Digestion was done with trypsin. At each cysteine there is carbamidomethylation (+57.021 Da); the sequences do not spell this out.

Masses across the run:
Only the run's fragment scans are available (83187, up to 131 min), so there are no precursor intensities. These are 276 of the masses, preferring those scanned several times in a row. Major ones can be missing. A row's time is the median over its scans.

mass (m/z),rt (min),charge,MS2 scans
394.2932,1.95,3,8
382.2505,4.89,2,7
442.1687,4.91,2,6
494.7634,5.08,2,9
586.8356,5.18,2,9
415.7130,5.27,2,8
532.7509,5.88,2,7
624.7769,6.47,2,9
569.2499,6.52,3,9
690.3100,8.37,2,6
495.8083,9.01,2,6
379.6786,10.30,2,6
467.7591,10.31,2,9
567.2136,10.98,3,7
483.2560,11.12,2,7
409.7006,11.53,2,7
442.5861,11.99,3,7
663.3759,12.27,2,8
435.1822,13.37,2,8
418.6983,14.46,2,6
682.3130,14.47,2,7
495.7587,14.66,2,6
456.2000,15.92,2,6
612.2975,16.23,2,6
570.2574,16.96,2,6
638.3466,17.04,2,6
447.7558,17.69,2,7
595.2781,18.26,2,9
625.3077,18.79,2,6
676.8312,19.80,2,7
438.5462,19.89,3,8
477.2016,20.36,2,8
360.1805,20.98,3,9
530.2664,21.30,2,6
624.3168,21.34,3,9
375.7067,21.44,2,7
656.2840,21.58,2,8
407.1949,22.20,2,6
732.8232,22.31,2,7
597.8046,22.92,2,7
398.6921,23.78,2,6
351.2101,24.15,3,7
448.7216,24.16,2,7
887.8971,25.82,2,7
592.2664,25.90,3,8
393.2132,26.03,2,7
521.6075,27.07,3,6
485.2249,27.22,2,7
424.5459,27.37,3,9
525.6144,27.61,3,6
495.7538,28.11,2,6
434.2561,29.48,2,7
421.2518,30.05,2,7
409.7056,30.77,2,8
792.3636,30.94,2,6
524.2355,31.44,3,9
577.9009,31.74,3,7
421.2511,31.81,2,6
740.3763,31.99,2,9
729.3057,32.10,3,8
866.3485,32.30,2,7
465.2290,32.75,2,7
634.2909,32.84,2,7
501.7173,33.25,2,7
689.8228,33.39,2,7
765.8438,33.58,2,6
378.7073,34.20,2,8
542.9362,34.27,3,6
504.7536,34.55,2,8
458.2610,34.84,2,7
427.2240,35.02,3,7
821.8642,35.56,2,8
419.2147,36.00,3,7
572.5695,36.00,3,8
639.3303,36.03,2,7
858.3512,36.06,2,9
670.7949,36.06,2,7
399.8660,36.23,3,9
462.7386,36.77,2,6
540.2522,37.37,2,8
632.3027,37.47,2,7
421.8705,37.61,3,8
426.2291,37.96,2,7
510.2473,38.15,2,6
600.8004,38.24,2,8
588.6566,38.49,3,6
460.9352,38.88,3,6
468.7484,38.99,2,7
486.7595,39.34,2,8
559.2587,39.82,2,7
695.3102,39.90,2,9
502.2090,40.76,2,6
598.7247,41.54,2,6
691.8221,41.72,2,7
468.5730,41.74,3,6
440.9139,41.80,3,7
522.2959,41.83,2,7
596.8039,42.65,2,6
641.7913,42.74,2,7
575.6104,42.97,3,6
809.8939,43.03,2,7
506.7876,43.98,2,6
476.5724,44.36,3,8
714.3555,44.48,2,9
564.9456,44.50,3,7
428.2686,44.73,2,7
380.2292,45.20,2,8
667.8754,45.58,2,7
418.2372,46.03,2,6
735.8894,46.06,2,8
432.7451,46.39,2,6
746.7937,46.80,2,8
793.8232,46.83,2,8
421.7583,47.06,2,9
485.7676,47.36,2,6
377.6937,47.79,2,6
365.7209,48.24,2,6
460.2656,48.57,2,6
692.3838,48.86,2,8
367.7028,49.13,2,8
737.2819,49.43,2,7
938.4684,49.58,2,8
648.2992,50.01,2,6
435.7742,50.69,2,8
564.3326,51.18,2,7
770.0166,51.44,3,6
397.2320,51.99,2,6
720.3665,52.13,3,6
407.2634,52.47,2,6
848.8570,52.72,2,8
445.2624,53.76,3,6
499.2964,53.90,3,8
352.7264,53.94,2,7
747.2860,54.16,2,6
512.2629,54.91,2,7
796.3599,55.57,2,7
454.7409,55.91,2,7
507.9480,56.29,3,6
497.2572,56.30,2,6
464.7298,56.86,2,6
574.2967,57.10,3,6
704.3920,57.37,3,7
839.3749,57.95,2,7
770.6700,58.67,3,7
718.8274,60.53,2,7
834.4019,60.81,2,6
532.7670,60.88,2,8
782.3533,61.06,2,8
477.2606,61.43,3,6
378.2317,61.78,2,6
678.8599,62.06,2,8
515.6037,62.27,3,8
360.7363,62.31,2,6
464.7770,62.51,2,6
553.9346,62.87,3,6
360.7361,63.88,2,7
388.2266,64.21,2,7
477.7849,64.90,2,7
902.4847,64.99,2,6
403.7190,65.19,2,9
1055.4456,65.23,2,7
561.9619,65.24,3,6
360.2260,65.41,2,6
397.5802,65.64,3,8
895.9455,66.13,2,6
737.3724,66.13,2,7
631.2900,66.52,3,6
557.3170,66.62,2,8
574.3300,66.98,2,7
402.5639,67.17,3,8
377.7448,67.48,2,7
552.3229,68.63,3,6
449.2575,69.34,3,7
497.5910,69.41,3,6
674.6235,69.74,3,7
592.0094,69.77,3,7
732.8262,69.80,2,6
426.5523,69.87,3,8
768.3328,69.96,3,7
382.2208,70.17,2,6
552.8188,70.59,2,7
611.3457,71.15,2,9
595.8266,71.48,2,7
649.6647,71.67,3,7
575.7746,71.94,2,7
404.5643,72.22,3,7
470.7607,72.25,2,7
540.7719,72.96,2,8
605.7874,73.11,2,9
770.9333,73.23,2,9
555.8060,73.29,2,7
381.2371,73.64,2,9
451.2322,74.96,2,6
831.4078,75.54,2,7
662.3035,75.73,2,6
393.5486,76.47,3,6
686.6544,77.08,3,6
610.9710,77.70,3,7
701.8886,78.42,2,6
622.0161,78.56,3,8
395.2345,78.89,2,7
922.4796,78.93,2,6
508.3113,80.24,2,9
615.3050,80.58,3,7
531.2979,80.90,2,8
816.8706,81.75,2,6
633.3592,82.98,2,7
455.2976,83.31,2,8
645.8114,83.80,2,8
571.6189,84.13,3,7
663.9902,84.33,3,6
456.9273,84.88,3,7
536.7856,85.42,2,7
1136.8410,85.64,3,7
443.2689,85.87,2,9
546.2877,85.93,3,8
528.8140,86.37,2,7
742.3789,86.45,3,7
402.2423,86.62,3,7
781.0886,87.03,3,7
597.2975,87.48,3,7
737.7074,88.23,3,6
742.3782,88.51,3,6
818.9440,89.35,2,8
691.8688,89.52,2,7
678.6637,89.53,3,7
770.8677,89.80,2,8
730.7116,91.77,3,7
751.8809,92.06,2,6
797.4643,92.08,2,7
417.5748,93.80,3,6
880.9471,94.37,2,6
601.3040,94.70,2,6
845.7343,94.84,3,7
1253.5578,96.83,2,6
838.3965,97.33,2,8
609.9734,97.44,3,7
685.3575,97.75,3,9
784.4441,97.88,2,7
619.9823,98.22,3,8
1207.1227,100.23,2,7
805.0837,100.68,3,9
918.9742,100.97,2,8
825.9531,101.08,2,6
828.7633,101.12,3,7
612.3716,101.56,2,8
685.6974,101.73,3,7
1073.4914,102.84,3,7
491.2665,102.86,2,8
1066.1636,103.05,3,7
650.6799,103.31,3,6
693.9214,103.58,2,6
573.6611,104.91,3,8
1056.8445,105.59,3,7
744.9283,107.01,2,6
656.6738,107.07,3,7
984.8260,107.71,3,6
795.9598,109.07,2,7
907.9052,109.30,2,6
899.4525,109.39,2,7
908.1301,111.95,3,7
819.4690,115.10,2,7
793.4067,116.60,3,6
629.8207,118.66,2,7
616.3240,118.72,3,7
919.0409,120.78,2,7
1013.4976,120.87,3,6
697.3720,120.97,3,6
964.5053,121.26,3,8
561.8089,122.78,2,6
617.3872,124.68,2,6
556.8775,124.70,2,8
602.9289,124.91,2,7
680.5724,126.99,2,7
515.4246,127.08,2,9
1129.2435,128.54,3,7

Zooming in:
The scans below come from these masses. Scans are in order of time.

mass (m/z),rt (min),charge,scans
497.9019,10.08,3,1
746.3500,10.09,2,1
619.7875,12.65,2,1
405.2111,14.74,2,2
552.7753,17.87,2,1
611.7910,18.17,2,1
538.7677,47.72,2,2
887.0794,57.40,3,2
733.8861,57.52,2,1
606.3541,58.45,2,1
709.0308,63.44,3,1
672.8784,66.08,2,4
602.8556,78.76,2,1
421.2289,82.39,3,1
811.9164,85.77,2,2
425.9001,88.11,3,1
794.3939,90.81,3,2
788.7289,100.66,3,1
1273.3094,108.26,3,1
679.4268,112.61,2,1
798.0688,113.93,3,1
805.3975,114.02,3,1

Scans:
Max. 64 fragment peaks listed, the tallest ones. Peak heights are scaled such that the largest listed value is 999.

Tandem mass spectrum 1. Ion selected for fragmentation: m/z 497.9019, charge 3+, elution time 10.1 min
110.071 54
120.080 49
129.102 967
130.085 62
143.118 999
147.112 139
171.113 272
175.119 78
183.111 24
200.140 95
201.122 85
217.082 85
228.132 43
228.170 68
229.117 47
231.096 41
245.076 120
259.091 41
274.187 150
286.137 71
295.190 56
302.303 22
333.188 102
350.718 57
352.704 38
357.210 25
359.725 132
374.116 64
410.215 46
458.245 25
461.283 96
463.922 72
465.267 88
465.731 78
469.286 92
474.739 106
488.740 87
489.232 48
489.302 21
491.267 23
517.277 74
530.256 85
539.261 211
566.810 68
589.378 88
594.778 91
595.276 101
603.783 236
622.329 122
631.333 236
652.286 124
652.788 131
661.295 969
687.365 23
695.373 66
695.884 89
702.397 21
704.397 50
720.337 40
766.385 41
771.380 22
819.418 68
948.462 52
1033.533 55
Candidates, best first:
- GLDEEEDDKKTGR [0.99]
Annotated peaks:
143.118,a2
171.113,b2
175.119,y1
201.122,internal-LD-28
217.082,internal-DE-28
229.117,internal-LD
231.096,internal-EE-28
245.076,internal-DE
259.091,internal-EE
286.137,b3
295.190,y5^2
333.188,y3
352.704,y6^2
374.116,internal-DEE
410.215,y7^2
461.283,y4
465.731,y8-18^2
474.739,y8^2
530.256,y9-18^2
539.261,y9^2
589.378,y5
594.778,y10-18^2
595.276,y10-17^2
603.783,y10^2
652.286,y11-18^2
652.788,y11-17^2
661.295,y11^2
687.365,y6-17
704.397,y6
819.418,y7
948.462,y8

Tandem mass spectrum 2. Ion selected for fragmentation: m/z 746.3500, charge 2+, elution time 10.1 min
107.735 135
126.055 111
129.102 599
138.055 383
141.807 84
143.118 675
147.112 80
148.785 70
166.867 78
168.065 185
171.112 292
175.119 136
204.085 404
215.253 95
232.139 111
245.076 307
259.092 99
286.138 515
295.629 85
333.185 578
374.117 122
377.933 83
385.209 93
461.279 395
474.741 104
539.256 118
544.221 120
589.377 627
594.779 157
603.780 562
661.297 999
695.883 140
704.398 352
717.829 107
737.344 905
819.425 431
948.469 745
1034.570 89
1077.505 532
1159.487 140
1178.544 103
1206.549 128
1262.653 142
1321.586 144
The same neutral mass as scan 1, at another charge and at about the same time. Recurring here: scan 1's y5, y6, y7, y8, y8^2, y9^2, y10^2 and y11^2.
Candidates, best first:
- GLDEEEDDKKTGR [0.99]
Annotated peaks:
143.118,a2
171.112,b2
175.119,y1
232.139,y2
245.076,internal-DE
259.092,internal-EE
286.138,b3
333.185,y3
374.117,internal-DEE
461.279,y4
474.741,y8^2
539.256,y9^2
544.221,b5
589.377,y5
594.779,y10-18^2
603.780,y10^2
661.297,y11^2
704.398,y6
717.829,y12^2
737.344,prec-18^2
819.425,y7
948.469,y8
1077.505,y9
1159.487,b10
1206.549,y10
1321.586,y11

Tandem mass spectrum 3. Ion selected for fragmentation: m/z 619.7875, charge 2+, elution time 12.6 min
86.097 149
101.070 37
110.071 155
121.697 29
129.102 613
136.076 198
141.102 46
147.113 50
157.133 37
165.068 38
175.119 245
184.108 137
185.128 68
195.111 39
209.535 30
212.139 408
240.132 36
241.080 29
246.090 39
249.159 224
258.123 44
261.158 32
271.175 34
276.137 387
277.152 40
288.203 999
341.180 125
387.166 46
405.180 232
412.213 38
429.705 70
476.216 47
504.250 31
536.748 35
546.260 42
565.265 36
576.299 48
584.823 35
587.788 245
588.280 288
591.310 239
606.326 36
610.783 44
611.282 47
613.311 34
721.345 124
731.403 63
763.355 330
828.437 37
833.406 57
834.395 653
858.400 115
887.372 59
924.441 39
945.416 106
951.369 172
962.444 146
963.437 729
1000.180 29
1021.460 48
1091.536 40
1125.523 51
Candidates, best first:
- M[Oxidation]KEAGDTSDLR [0.99]
Annotated peaks:
86.097,imm L/I
175.119,y1
212.139,b2-64
258.123,b2-18
271.175,y2-17
276.137,b2
288.203,y2
341.180,b3-64
387.166,b3-18
405.180,b3
476.216,b4
587.788,prec-64^2
591.310,y5
610.783,prec-18^2
611.282,prec-18^2 isotope
763.355,y7
834.395,y8
887.372,b9-64
951.369,b9
963.437,y9
1091.536,y10

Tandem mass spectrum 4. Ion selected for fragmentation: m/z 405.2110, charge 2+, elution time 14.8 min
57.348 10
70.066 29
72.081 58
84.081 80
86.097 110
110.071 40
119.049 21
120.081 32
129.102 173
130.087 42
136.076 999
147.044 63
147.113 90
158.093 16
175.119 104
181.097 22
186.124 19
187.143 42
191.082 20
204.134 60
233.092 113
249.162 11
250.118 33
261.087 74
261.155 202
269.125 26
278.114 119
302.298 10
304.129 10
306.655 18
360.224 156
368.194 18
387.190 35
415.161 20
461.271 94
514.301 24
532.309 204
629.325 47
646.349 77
Candidates, best first:
- YNATVGGK [0.99]
Annotated peaks:
72.081,imm V
84.081,imm K-17
129.102,y1-18
130.087,y1-17
136.076,imm Y
147.113,y1
186.124,y2-18
204.134,y2
250.118,a2
261.087,b2-17
261.155,y3
278.114,b2
360.224,y4
461.271,y5
514.301,y6-18
532.309,y6
629.325,y7-17
646.349,y7

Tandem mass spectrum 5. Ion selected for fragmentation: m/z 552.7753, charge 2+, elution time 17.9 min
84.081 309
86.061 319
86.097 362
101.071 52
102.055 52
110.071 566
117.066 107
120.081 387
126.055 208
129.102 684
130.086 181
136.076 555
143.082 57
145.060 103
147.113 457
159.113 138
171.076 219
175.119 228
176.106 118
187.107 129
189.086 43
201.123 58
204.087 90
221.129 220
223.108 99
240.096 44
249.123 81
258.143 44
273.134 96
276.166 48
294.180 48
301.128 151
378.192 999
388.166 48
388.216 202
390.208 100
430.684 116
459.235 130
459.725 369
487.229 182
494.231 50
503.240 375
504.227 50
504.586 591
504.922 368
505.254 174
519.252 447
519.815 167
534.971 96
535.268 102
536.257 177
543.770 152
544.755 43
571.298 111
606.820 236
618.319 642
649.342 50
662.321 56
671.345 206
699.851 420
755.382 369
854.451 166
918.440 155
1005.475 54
Candidates, best first:
- VSYHVENTR [0.99]
Annotated peaks:
102.055,imm E
110.071,imm H
136.076,imm Y
159.113,a2
175.119,y1
187.107,b2
273.134,internal-YH-28
276.166,y2
301.128,internal-YH
378.192,y6^2
390.208,y3
459.235,a4
459.725,y7^2
487.229,b4
494.231,y8-18^2
503.240,y8^2
519.252,y4
543.770,prec-18^2
618.319,y5
755.382,y6
918.440,y7
1005.475,y8

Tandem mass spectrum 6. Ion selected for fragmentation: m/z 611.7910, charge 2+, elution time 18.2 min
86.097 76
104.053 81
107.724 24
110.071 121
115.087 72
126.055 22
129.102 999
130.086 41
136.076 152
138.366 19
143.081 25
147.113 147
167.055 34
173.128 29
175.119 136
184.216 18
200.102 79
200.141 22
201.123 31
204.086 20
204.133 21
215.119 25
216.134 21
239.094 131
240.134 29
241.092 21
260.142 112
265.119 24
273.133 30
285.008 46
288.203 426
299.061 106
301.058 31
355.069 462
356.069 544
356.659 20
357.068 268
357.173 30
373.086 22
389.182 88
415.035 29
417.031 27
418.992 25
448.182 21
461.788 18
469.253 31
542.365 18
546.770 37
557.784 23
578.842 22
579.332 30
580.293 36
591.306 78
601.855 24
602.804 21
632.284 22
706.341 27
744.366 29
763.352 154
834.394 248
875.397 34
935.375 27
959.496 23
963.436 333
Against scan 3, the neutral mass is about 15.99 Da lighter. The peaks in common include that scan's y1, y2, y5, y7, y8 and y9. Moved by the same mass: scan 3's b2 to 260.142, b3 to 389.182, b9 to 935.375.
Candidates, best first:
- MKEAGDTSDLR [0.98]
Annotated peaks:
86.097,imm L/I
104.053,imm M
175.119,y1
260.142,b2
288.203,y2
389.182,b3
591.306,y5
706.341,y6
763.352,y7
834.394,y8
935.375,b9
963.436,y9

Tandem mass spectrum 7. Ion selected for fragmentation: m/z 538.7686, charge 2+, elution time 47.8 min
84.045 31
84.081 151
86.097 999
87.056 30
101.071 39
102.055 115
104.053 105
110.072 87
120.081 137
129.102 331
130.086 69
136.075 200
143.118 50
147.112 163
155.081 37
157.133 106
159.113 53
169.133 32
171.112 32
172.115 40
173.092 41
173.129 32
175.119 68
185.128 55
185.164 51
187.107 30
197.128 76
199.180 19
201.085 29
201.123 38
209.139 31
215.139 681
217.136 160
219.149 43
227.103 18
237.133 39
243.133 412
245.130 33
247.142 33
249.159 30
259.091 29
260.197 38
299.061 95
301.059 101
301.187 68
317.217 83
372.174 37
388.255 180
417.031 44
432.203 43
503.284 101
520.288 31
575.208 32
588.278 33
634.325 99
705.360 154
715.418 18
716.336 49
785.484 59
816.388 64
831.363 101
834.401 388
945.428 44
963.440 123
Candidates, best first:
- LEEAMDAGIK [0.99]
Annotated peaks:
84.045,imm E-18
84.081,imm K-17
86.097,imm L/I
102.055,imm E
104.053,imm M
129.102,y1-18
130.086,y1-17
143.118,internal-GI-28
147.112,y1
171.112,internal-GI
173.092,internal-EA-28
201.085,internal-EA
215.139,a2
243.133,b2
259.091,internal-EE
260.197,y2
317.217,y3
372.174,b3
388.255,y4
503.284,y5
634.325,y6
705.360,y7
816.388,y8-18
834.401,y8
945.428,y9-18
963.440,y9

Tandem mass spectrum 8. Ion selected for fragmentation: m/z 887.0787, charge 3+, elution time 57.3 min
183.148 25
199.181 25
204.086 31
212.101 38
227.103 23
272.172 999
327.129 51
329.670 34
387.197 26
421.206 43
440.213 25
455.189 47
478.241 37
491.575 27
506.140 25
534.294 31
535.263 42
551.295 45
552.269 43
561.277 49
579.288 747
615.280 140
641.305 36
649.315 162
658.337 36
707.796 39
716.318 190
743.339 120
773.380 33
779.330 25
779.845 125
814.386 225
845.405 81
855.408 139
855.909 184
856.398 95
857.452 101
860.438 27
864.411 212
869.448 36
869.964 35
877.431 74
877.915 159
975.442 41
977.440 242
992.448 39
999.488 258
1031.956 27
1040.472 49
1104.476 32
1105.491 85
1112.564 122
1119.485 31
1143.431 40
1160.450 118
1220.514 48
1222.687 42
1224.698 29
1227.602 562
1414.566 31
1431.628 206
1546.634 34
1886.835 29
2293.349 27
Candidates, best first:
- RSYATPPPEIDPNDQYAQNNDPR picked at isotope +1 [0.99]
Annotated peaks:
212.101,internal-PN
227.103,internal-PE
272.172,y2
327.129,internal-DPN
329.670,b6-18^2
387.197,y3
421.206,internal-PPPE
440.213,internal-IDPN
455.189,internal-PNDQ
478.241,b4
534.294,internal-PPPEI
551.295,a5
552.269,internal-PPEID
561.277,b5-18
579.288,b5
615.280,y5
649.315,internal-PPPEID
658.337,b6-18
707.796,y12-17^2
716.318,y12^2
743.339,y6
773.380,b7
814.386,y7
977.440,y8
999.488,b9
1031.956,y18-17^2
1040.472,y18^2
1105.491,y9
1112.564,b10
1220.514,y10
1227.602,b11
1431.628,y12
1546.634,y13

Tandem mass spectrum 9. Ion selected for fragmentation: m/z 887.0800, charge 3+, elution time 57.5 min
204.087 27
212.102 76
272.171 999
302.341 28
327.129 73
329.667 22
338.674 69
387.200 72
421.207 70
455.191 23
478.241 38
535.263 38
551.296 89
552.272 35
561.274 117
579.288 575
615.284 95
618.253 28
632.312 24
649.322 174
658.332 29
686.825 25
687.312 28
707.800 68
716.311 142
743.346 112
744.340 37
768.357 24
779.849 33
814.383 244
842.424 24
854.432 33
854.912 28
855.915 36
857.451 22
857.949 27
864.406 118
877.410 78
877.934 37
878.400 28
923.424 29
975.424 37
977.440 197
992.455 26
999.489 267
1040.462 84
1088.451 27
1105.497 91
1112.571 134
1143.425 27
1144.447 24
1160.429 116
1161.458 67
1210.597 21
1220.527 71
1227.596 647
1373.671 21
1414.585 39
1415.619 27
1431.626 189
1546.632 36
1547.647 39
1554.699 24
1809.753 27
Candidates, best first:
- RSYATPPPEIDPNDQYAQNNDPR picked at isotope +1 [0.99]
Annotated peaks:
212.102,internal-PN
272.171,y2
327.129,internal-DPN
329.667,b6-18^2
338.674,b6^2
387.200,y3
421.207,internal-PPPE
455.191,internal-PNDQ
478.241,b4
551.296,a5
561.274,b5-18
579.288,b5
615.284,y5
618.253,internal-PNDQY
649.322,internal-PPPEID
658.332,b6-18
707.800,y12-17^2
716.311,y12^2
743.346,y6
768.357,b14-18^2
814.383,y7
977.440,y8
999.489,b9
1040.462,y18^2
1105.497,y9
1112.571,b10
1220.527,y10
1227.596,b11
1414.585,y12-17
1431.626,y12
1546.632,y13
1547.647,y13 isotope

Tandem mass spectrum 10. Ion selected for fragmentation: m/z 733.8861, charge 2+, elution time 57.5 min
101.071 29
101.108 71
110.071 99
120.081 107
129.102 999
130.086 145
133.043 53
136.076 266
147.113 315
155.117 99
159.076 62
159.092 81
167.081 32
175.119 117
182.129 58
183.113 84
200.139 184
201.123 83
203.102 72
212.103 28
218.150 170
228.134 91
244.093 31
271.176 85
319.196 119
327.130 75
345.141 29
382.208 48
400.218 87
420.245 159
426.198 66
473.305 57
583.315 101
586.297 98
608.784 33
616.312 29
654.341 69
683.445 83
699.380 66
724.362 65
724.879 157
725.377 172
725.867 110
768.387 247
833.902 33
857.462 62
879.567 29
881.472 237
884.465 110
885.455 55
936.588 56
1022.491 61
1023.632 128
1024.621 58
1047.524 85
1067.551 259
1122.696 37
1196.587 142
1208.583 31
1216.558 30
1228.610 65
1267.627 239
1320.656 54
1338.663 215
Candidates, best first:
- KAAEWLNAYTTAK [0.99]
Annotated peaks:
101.108,a1
129.102,y1-18
130.086,y1-17
136.076,imm Y
147.113,y1
159.092,imm W
182.129,b2-18
183.113,b2-17
200.139,b2
201.123,y2-17
203.102,internal-TT
218.150,y2
228.134,internal-LN
271.176,b3
319.196,y3
382.208,b4-18
400.218,b4
420.245,y4
586.297,b5
616.312,b11-18^2
654.341,y6
699.380,b6
724.879,prec-18^2
725.377,prec-17^2
768.387,y7
881.472,y8
884.465,b8
1047.524,b9
1067.551,y9
1196.587,y10
1267.627,y11
1320.656,b12
1338.663,y12

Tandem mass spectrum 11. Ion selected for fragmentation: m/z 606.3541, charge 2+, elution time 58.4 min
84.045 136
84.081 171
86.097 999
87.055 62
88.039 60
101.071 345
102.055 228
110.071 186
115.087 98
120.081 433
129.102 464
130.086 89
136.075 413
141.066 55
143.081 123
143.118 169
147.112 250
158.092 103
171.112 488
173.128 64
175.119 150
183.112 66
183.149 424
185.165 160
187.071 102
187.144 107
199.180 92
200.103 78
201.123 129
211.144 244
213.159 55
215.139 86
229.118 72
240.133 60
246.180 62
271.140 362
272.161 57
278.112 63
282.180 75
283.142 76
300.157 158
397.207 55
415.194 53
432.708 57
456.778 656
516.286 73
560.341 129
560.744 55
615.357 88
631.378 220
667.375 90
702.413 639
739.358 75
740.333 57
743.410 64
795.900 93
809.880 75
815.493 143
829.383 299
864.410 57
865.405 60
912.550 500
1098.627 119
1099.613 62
Candidates, best first:
- IGEPIAASQVVK [0.99]
Annotated peaks:
84.045,imm E-18
84.081,imm K-17
86.097,imm L/I
101.071,imm Q
102.055,imm E
115.087,internal-AA-28
129.102,y1-18
130.086,y1-17
143.081,internal-AA
143.118,a2
147.112,y1
171.112,b2
183.149,internal-PI-28
187.071,internal-GE
211.144,internal-PI
246.180,y2
272.161,a3
282.180,internal-PIA
300.157,b3
397.207,b4
456.778,y9^2
560.341,y5
631.378,y6
702.413,y7
815.493,y8
912.550,y9

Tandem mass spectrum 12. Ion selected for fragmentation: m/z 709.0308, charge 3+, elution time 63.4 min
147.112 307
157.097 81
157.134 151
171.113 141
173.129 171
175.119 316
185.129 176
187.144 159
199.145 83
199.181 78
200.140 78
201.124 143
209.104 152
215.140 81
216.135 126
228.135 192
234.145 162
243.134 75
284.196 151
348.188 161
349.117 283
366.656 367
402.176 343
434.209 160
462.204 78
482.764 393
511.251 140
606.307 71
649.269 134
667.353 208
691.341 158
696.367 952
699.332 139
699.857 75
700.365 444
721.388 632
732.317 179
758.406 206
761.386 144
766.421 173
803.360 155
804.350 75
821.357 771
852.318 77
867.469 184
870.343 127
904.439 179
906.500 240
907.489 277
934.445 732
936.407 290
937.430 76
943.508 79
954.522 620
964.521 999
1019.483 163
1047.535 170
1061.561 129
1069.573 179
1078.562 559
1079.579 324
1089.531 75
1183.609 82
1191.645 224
Candidates, best first:
- HAYNYTAIINPTVNSYKR [0.99]
Annotated peaks:
157.134,internal-AI-28
173.129,internal-TV-28
175.119,y1
185.129,internal-AI
200.140,internal-IN-28
201.124,internal-TV
209.104,b2
228.135,internal-IN
366.656,b6-18^2
402.176,b7-18^2
482.764,y8^2
649.269,b5
667.353,y5
732.317,b6-18
766.421,y6
821.357,b7
867.469,y7
934.445,b8
964.521,y8
1047.535,b9
1078.562,y9
1191.645,y10

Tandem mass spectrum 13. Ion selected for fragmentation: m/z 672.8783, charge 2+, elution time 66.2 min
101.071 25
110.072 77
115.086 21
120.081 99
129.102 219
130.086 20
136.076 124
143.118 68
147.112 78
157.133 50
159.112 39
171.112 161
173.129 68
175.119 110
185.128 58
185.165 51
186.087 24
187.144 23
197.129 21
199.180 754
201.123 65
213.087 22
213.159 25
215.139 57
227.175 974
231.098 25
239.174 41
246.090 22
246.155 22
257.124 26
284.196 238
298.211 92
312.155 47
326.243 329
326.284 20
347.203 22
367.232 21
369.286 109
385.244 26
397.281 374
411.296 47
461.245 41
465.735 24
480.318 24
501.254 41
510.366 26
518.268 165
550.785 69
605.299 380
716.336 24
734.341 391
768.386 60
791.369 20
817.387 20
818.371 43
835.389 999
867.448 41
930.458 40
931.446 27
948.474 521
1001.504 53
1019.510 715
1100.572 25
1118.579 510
Candidates, best first:
- LIVALTESGNTAR [0.99]
Annotated peaks:
143.118,internal-VA-28
157.133,internal-AL-28
171.112,internal-VA
175.119,y1
185.128,internal-AL
185.165,internal-IV-28
187.144,internal-LT-28
197.129,internal-LT-18
199.180,a2
213.087,internal-TE-18
213.159,internal-IV
215.139,internal-LT
227.175,b2
231.098,internal-TE
246.155,y2
284.196,internal-IVA
326.243,b3
347.203,y3
369.286,a4
385.244,internal-VALT
397.281,b4
461.245,y4
465.735,y9-18^2
501.254,y10-18^2
510.366,b5
518.268,y5
550.785,y11-18^2
605.299,y6
716.336,y7-18
734.341,y7
835.389,y8
930.458,y9-18
931.446,y9-17
948.474,y9
1001.504,y10-18
1019.510,y10
1100.572,y11-18
1118.579,y11

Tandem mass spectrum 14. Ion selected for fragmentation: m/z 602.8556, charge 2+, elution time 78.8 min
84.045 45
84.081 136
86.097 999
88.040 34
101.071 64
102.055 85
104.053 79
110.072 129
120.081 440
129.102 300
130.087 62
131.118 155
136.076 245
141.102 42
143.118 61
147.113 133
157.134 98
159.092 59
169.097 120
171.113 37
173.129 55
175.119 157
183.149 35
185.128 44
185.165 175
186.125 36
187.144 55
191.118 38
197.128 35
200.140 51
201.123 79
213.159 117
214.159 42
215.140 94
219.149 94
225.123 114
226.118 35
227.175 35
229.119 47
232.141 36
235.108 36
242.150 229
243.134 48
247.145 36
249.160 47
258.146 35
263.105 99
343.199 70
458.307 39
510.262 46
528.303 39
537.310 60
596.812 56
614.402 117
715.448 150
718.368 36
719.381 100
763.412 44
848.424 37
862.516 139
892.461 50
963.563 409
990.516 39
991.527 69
Candidates, best first:
- IQTFTGVVIAR [0.99]
Annotated peaks:
84.045,imm Q-17
86.097,imm L/I
101.071,imm Q
120.081,imm F
157.134,internal-IA-28
175.119,y1
185.128,internal-IA
185.165,internal-VI-28
213.159,internal-VI
225.123,b2-17
242.150,b2
258.146,internal-TGV
343.199,b3
458.307,y4
537.310,y10-18^2
614.402,y6
715.448,y7
862.516,y8
963.563,y9

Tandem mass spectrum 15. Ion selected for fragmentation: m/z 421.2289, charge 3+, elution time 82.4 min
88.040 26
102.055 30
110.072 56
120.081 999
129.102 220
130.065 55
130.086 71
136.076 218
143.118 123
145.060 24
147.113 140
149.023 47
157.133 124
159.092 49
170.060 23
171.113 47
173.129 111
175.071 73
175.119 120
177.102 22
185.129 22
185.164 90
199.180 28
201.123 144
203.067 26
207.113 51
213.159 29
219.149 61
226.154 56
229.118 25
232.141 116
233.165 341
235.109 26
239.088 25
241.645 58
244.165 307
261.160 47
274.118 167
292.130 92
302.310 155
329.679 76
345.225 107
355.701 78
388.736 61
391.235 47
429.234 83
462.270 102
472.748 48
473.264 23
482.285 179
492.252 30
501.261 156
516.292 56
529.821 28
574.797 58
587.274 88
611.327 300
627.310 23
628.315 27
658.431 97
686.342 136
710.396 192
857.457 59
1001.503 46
Candidates, best first:
- LFGSFVEHLGR [0.99]
Annotated peaks:
102.055,imm E
110.072,imm H
120.081,imm F
143.118,internal-LG-28
145.060,internal-GS
171.113,internal-LG
175.119,y1
201.123,internal-VE-28
207.113,internal-SF-28
229.118,internal-VE
232.141,y2
233.165,a2
235.109,internal-SF
241.645,y4^2
261.160,b2
274.118,internal-FGS-18
292.130,internal-FGS
345.225,y3
355.701,y6^2
429.234,y7^2
472.748,y8^2
482.285,y4
492.252,y9-18^2
501.261,y9^2
574.797,y10^2
611.327,y5
710.396,y6
857.457,y7
1001.503,y9

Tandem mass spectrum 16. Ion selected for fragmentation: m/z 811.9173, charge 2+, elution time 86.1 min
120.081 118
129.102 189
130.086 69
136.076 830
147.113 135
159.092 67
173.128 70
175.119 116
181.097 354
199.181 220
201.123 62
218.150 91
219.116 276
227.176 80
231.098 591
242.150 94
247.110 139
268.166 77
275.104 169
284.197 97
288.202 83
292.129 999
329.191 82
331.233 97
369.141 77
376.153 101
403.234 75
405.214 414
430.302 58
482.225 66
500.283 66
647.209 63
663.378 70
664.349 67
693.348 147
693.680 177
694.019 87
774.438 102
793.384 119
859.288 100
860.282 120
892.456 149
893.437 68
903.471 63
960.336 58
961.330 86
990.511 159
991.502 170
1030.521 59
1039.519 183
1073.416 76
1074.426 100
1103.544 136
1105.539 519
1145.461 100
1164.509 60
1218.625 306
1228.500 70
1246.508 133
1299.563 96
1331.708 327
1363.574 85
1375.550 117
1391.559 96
Candidates, best first:
- YQLIDSETENVLAK [0.99]
Annotated peaks:
129.102,y1-18
130.086,y1-17
136.076,imm Y
147.113,y1
199.181,internal-LI-28
201.123,y2-17
218.150,y2
227.176,internal-LI
231.098,internal-ET
242.150,internal-QL
275.104,b2-17
284.197,internal-VLA
292.129,b2
331.233,y3
405.214,b3
430.302,y4
500.283,b4-18
774.438,y7
903.471,y8
990.511,y9
1105.539,y10
1218.625,y11
1331.708,y12

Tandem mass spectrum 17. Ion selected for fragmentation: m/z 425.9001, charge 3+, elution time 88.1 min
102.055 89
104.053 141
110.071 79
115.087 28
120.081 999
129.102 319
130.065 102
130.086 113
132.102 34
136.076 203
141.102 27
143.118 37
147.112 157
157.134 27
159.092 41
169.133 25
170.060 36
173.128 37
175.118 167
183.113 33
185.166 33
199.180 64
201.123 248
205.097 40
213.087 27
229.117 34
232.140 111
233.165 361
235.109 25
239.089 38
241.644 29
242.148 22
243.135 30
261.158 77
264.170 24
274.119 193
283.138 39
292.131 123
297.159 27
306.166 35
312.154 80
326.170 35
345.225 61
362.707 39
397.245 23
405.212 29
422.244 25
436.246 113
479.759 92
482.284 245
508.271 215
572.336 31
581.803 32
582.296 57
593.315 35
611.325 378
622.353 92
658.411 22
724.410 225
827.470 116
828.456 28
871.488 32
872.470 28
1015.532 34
Candidates, best first: unassigned

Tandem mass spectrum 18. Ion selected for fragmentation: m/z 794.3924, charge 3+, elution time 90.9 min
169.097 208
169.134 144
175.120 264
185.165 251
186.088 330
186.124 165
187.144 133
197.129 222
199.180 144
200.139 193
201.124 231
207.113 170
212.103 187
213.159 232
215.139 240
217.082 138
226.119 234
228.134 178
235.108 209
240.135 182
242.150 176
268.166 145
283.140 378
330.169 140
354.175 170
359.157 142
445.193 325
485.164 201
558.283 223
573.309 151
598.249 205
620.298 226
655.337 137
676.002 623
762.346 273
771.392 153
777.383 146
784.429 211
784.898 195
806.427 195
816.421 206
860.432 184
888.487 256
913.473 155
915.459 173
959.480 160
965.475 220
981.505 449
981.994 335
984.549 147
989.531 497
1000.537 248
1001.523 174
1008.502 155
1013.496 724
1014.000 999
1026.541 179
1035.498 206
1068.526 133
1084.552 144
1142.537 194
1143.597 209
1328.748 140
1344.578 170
Candidates, best first: none found

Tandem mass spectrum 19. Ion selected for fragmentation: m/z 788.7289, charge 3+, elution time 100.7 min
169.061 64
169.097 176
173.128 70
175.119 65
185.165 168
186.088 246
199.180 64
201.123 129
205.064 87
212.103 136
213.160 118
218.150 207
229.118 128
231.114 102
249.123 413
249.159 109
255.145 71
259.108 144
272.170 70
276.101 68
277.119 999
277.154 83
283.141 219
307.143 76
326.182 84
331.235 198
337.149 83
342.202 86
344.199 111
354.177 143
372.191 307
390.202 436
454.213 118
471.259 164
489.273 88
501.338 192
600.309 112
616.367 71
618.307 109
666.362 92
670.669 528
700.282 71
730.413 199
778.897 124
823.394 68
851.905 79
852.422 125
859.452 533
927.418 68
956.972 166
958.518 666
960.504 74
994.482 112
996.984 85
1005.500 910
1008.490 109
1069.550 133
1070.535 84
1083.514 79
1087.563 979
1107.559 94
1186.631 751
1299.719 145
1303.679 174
Candidates, best first:
- ANPAPPLGPALGSHGVNIMDFCK picked at isotope +1 [0.99]
Annotated peaks:
169.061,b2-17
186.088,b2
255.145,a3
283.141,b3
307.143,y2
326.182,a4
337.149,b4-17
354.177,b4
454.213,y3
700.282,y5
823.394,y15^2
851.905,y16^2
956.972,y18^2
996.984,y19-17^2
1005.500,y19^2

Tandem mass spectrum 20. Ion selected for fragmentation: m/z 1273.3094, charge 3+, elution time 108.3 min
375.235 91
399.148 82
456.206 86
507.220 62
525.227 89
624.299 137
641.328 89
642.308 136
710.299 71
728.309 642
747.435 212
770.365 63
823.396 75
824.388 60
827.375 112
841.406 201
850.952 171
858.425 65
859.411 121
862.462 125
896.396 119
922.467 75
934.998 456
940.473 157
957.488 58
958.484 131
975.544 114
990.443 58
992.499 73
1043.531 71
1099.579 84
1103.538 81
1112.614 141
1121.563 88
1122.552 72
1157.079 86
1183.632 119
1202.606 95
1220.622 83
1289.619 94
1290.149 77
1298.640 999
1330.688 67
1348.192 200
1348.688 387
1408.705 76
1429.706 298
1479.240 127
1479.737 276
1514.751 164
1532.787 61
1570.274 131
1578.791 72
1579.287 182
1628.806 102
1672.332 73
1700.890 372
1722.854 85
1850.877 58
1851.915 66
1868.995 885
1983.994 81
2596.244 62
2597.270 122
Candidates, best first:
- EGSVTSVQAVYVPADDLTDPAPATTFAHLDATTVLSR picked at isotope +2 [0.99]
Annotated peaks:
375.235,y3
399.148,internal-PADD
456.206,b5-18
642.308,b7-18
747.435,y7
770.365,b8-18
841.406,b9-18
850.952,y16^2
859.411,b9
862.462,y8
934.998,y18^2
940.473,b10-18
958.484,b10
975.544,y9
992.499,y19^2
1099.579,y21^2
1103.538,b11-18
1112.614,y10
1121.563,b11
1157.079,y22^2
1183.632,y11
1202.606,b12-18
1220.622,b12
1289.619,y25-18^2
1290.149,y25-17^2
1298.640,y25^2
1330.688,y12
1348.192,y26^2
1348.688,y26^2 isotope
1429.706,y27^2
1479.240,y28^2
1479.737,y28^2 isotope
1514.751,y29^2
1532.787,y14
1570.274,y30-17^2
1578.791,y30^2
1579.287,y30^2 isotope
1700.890,y16
1868.995,y18
1983.994,y19
2596.244,y25

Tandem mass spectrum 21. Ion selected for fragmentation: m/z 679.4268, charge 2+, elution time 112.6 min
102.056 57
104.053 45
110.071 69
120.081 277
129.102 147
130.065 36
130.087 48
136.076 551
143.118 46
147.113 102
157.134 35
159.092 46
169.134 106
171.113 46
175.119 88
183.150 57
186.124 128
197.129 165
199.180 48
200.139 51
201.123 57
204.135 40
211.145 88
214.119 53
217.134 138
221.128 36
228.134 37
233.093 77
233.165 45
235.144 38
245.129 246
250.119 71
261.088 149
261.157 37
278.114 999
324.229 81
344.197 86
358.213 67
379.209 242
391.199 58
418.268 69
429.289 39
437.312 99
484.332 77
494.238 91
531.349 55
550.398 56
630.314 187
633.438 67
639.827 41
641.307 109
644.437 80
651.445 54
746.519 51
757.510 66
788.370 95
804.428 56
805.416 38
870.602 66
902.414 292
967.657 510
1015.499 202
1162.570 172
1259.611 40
Candidates, best first:
- YNIPLILITLGK [0.99]
Annotated peaks:
129.102,y1-18
130.087,y1-17
136.076,imm Y
147.113,y1
186.124,y2-18
204.135,y2
250.119,a2
261.088,b2-17
278.114,b2
324.229,internal-IPL
391.199,b3
418.268,y4
437.312,internal-IPLI
484.332,y9^2
531.349,y5
550.398,internal-PLILI
644.437,y6
651.445,internal-PLILIT
870.602,y8
967.657,y9
Likely interfering peptide: VPFINFFDGFR (2+), giving y1 175.119, b2 197.129, b3 344.197, y3 379.209, y4 494.238, y5 641.307, y6 788.370, y7 902.414, y8 1015.499, y9 1162.570

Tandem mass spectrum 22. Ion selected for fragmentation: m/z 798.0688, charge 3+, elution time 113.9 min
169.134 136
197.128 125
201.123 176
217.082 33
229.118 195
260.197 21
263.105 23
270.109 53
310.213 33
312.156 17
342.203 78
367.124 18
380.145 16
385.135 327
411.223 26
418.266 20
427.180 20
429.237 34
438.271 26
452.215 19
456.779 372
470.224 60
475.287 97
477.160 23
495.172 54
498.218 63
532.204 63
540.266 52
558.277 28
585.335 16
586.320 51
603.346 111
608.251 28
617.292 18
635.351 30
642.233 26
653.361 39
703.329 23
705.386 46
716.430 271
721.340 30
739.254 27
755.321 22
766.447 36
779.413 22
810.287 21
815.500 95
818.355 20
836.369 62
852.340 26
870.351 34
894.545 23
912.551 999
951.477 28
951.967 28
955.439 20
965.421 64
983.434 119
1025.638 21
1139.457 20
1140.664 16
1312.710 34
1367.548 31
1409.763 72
Candidates, best first:
- DLLSEYDFPGDDIPVIQGSALK [0.99]
Annotated peaks:
169.134,internal-PV-28
197.128,internal-PV
201.123,a2
217.082,internal-SE
229.118,b2
260.197,y2
263.105,internal-DF
270.109,internal-PGD
310.213,internal-IPV
342.203,b3
380.145,internal-SEY
385.135,internal-PGDD
411.223,b4-18
418.266,y4
429.237,b4
438.271,internal-PVIQ
456.779,y9^2
475.287,y5
495.172,internal-SEYD
498.218,internal-PGDDI
540.266,b5-18
558.277,b5
585.335,y6-18
586.320,y6-17
603.346,y6
703.329,b6-18
705.386,y14^2
716.430,y7
721.340,b6
815.500,y8
818.355,b7-18
836.369,b7
894.545,y9-18
912.551,y9
955.439,a8
965.421,b8-18
983.434,b8
1025.638,y10
1140.664,y11
1312.710,y13
1409.763,y14

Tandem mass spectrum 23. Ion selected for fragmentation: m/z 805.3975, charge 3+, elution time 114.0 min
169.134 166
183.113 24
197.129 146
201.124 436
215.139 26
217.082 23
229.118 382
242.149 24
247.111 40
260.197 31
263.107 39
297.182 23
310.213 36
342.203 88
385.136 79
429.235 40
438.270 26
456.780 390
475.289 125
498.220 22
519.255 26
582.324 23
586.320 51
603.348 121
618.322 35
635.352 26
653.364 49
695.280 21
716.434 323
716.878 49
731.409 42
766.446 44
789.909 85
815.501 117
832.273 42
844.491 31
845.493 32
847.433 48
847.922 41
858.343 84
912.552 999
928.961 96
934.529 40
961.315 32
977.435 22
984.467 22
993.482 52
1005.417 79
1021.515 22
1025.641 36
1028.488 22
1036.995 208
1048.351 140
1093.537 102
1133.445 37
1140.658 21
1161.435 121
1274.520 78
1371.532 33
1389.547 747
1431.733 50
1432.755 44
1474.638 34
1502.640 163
Against scan 22, the neutral mass is about 21.99 Da heavier. Recurring here: scan 22's y5, y6, y7, y8, y9, y9^2, y10 and y11.
Candidates, best first:
- DLLSEYDFPGDDIPVIQGSALK with a sodium ion in place of a proton (+21.982 Da); the site is not settled [0.90]
Annotated peaks:
169.134,internal-PV-28
197.129,internal-PV
201.124,a2
217.082,internal-SE
229.118,b2
242.149,internal-IQ
260.197,y2
310.213,internal-IPV
342.203,b3
429.235,b4
438.270,internal-PVIQ
456.780,y9^2
475.289,y5
582.324,internal-PVIQGS
586.320,y6-17
603.348,y6
716.434,y7
789.909,y15^2
815.501,y8
847.433,y16^2
912.552,y9
928.961,y17^2
984.467,y18-18^2
993.482,y18^2
1025.641,y10
1028.488,y19-17^2
1036.995,y19^2
1093.537,y20^2
1140.658,y11
1274.520,b11
1371.532,b12-18
1389.547,b12
1474.638,a13
1502.640,b13

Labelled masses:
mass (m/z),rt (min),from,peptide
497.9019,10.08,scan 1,GLDEEEDDKKTGR
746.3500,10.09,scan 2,GLDEEEDDKKTGR
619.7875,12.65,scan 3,M[Oxidation]KEAGDTSDLR
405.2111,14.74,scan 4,YNATVGGK
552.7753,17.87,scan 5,VSYHVENTR
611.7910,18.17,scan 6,MKEAGDTSDLR
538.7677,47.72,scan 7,LEEAMDAGIK
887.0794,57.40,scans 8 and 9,RSYATPPPEIDPNDQYAQNNDPR picked at isotope +1
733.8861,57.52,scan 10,KAAEWLNAYTTAK
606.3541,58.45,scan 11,IGEPIAASQVVK
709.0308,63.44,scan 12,HAYNYTAIINPTVNSYKR
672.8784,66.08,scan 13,LIVALTESGNTAR
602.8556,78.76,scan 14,IQTFTGVVIAR
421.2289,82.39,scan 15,LFGSFVEHLGR
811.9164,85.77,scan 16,YQLIDSETENVLAK
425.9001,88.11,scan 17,unknown
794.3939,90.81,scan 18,unknown
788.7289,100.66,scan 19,ANPAPPLGPALGSHGVNIMDFCK picked at isotope +1
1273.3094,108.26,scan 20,EGSVTSVQAVYVPADDLTDPAPATTFAHLDATTVLSR picked at isotope +2
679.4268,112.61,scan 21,YNIPLILITLGK
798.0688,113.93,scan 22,DLLSEYDFPGDDIPVIQGSALK
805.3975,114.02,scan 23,"DLLSEYDFPGDDIPVIQGSALK, carrying a sodium ion in place of a proton (+21.982 Da) at an undetermined site"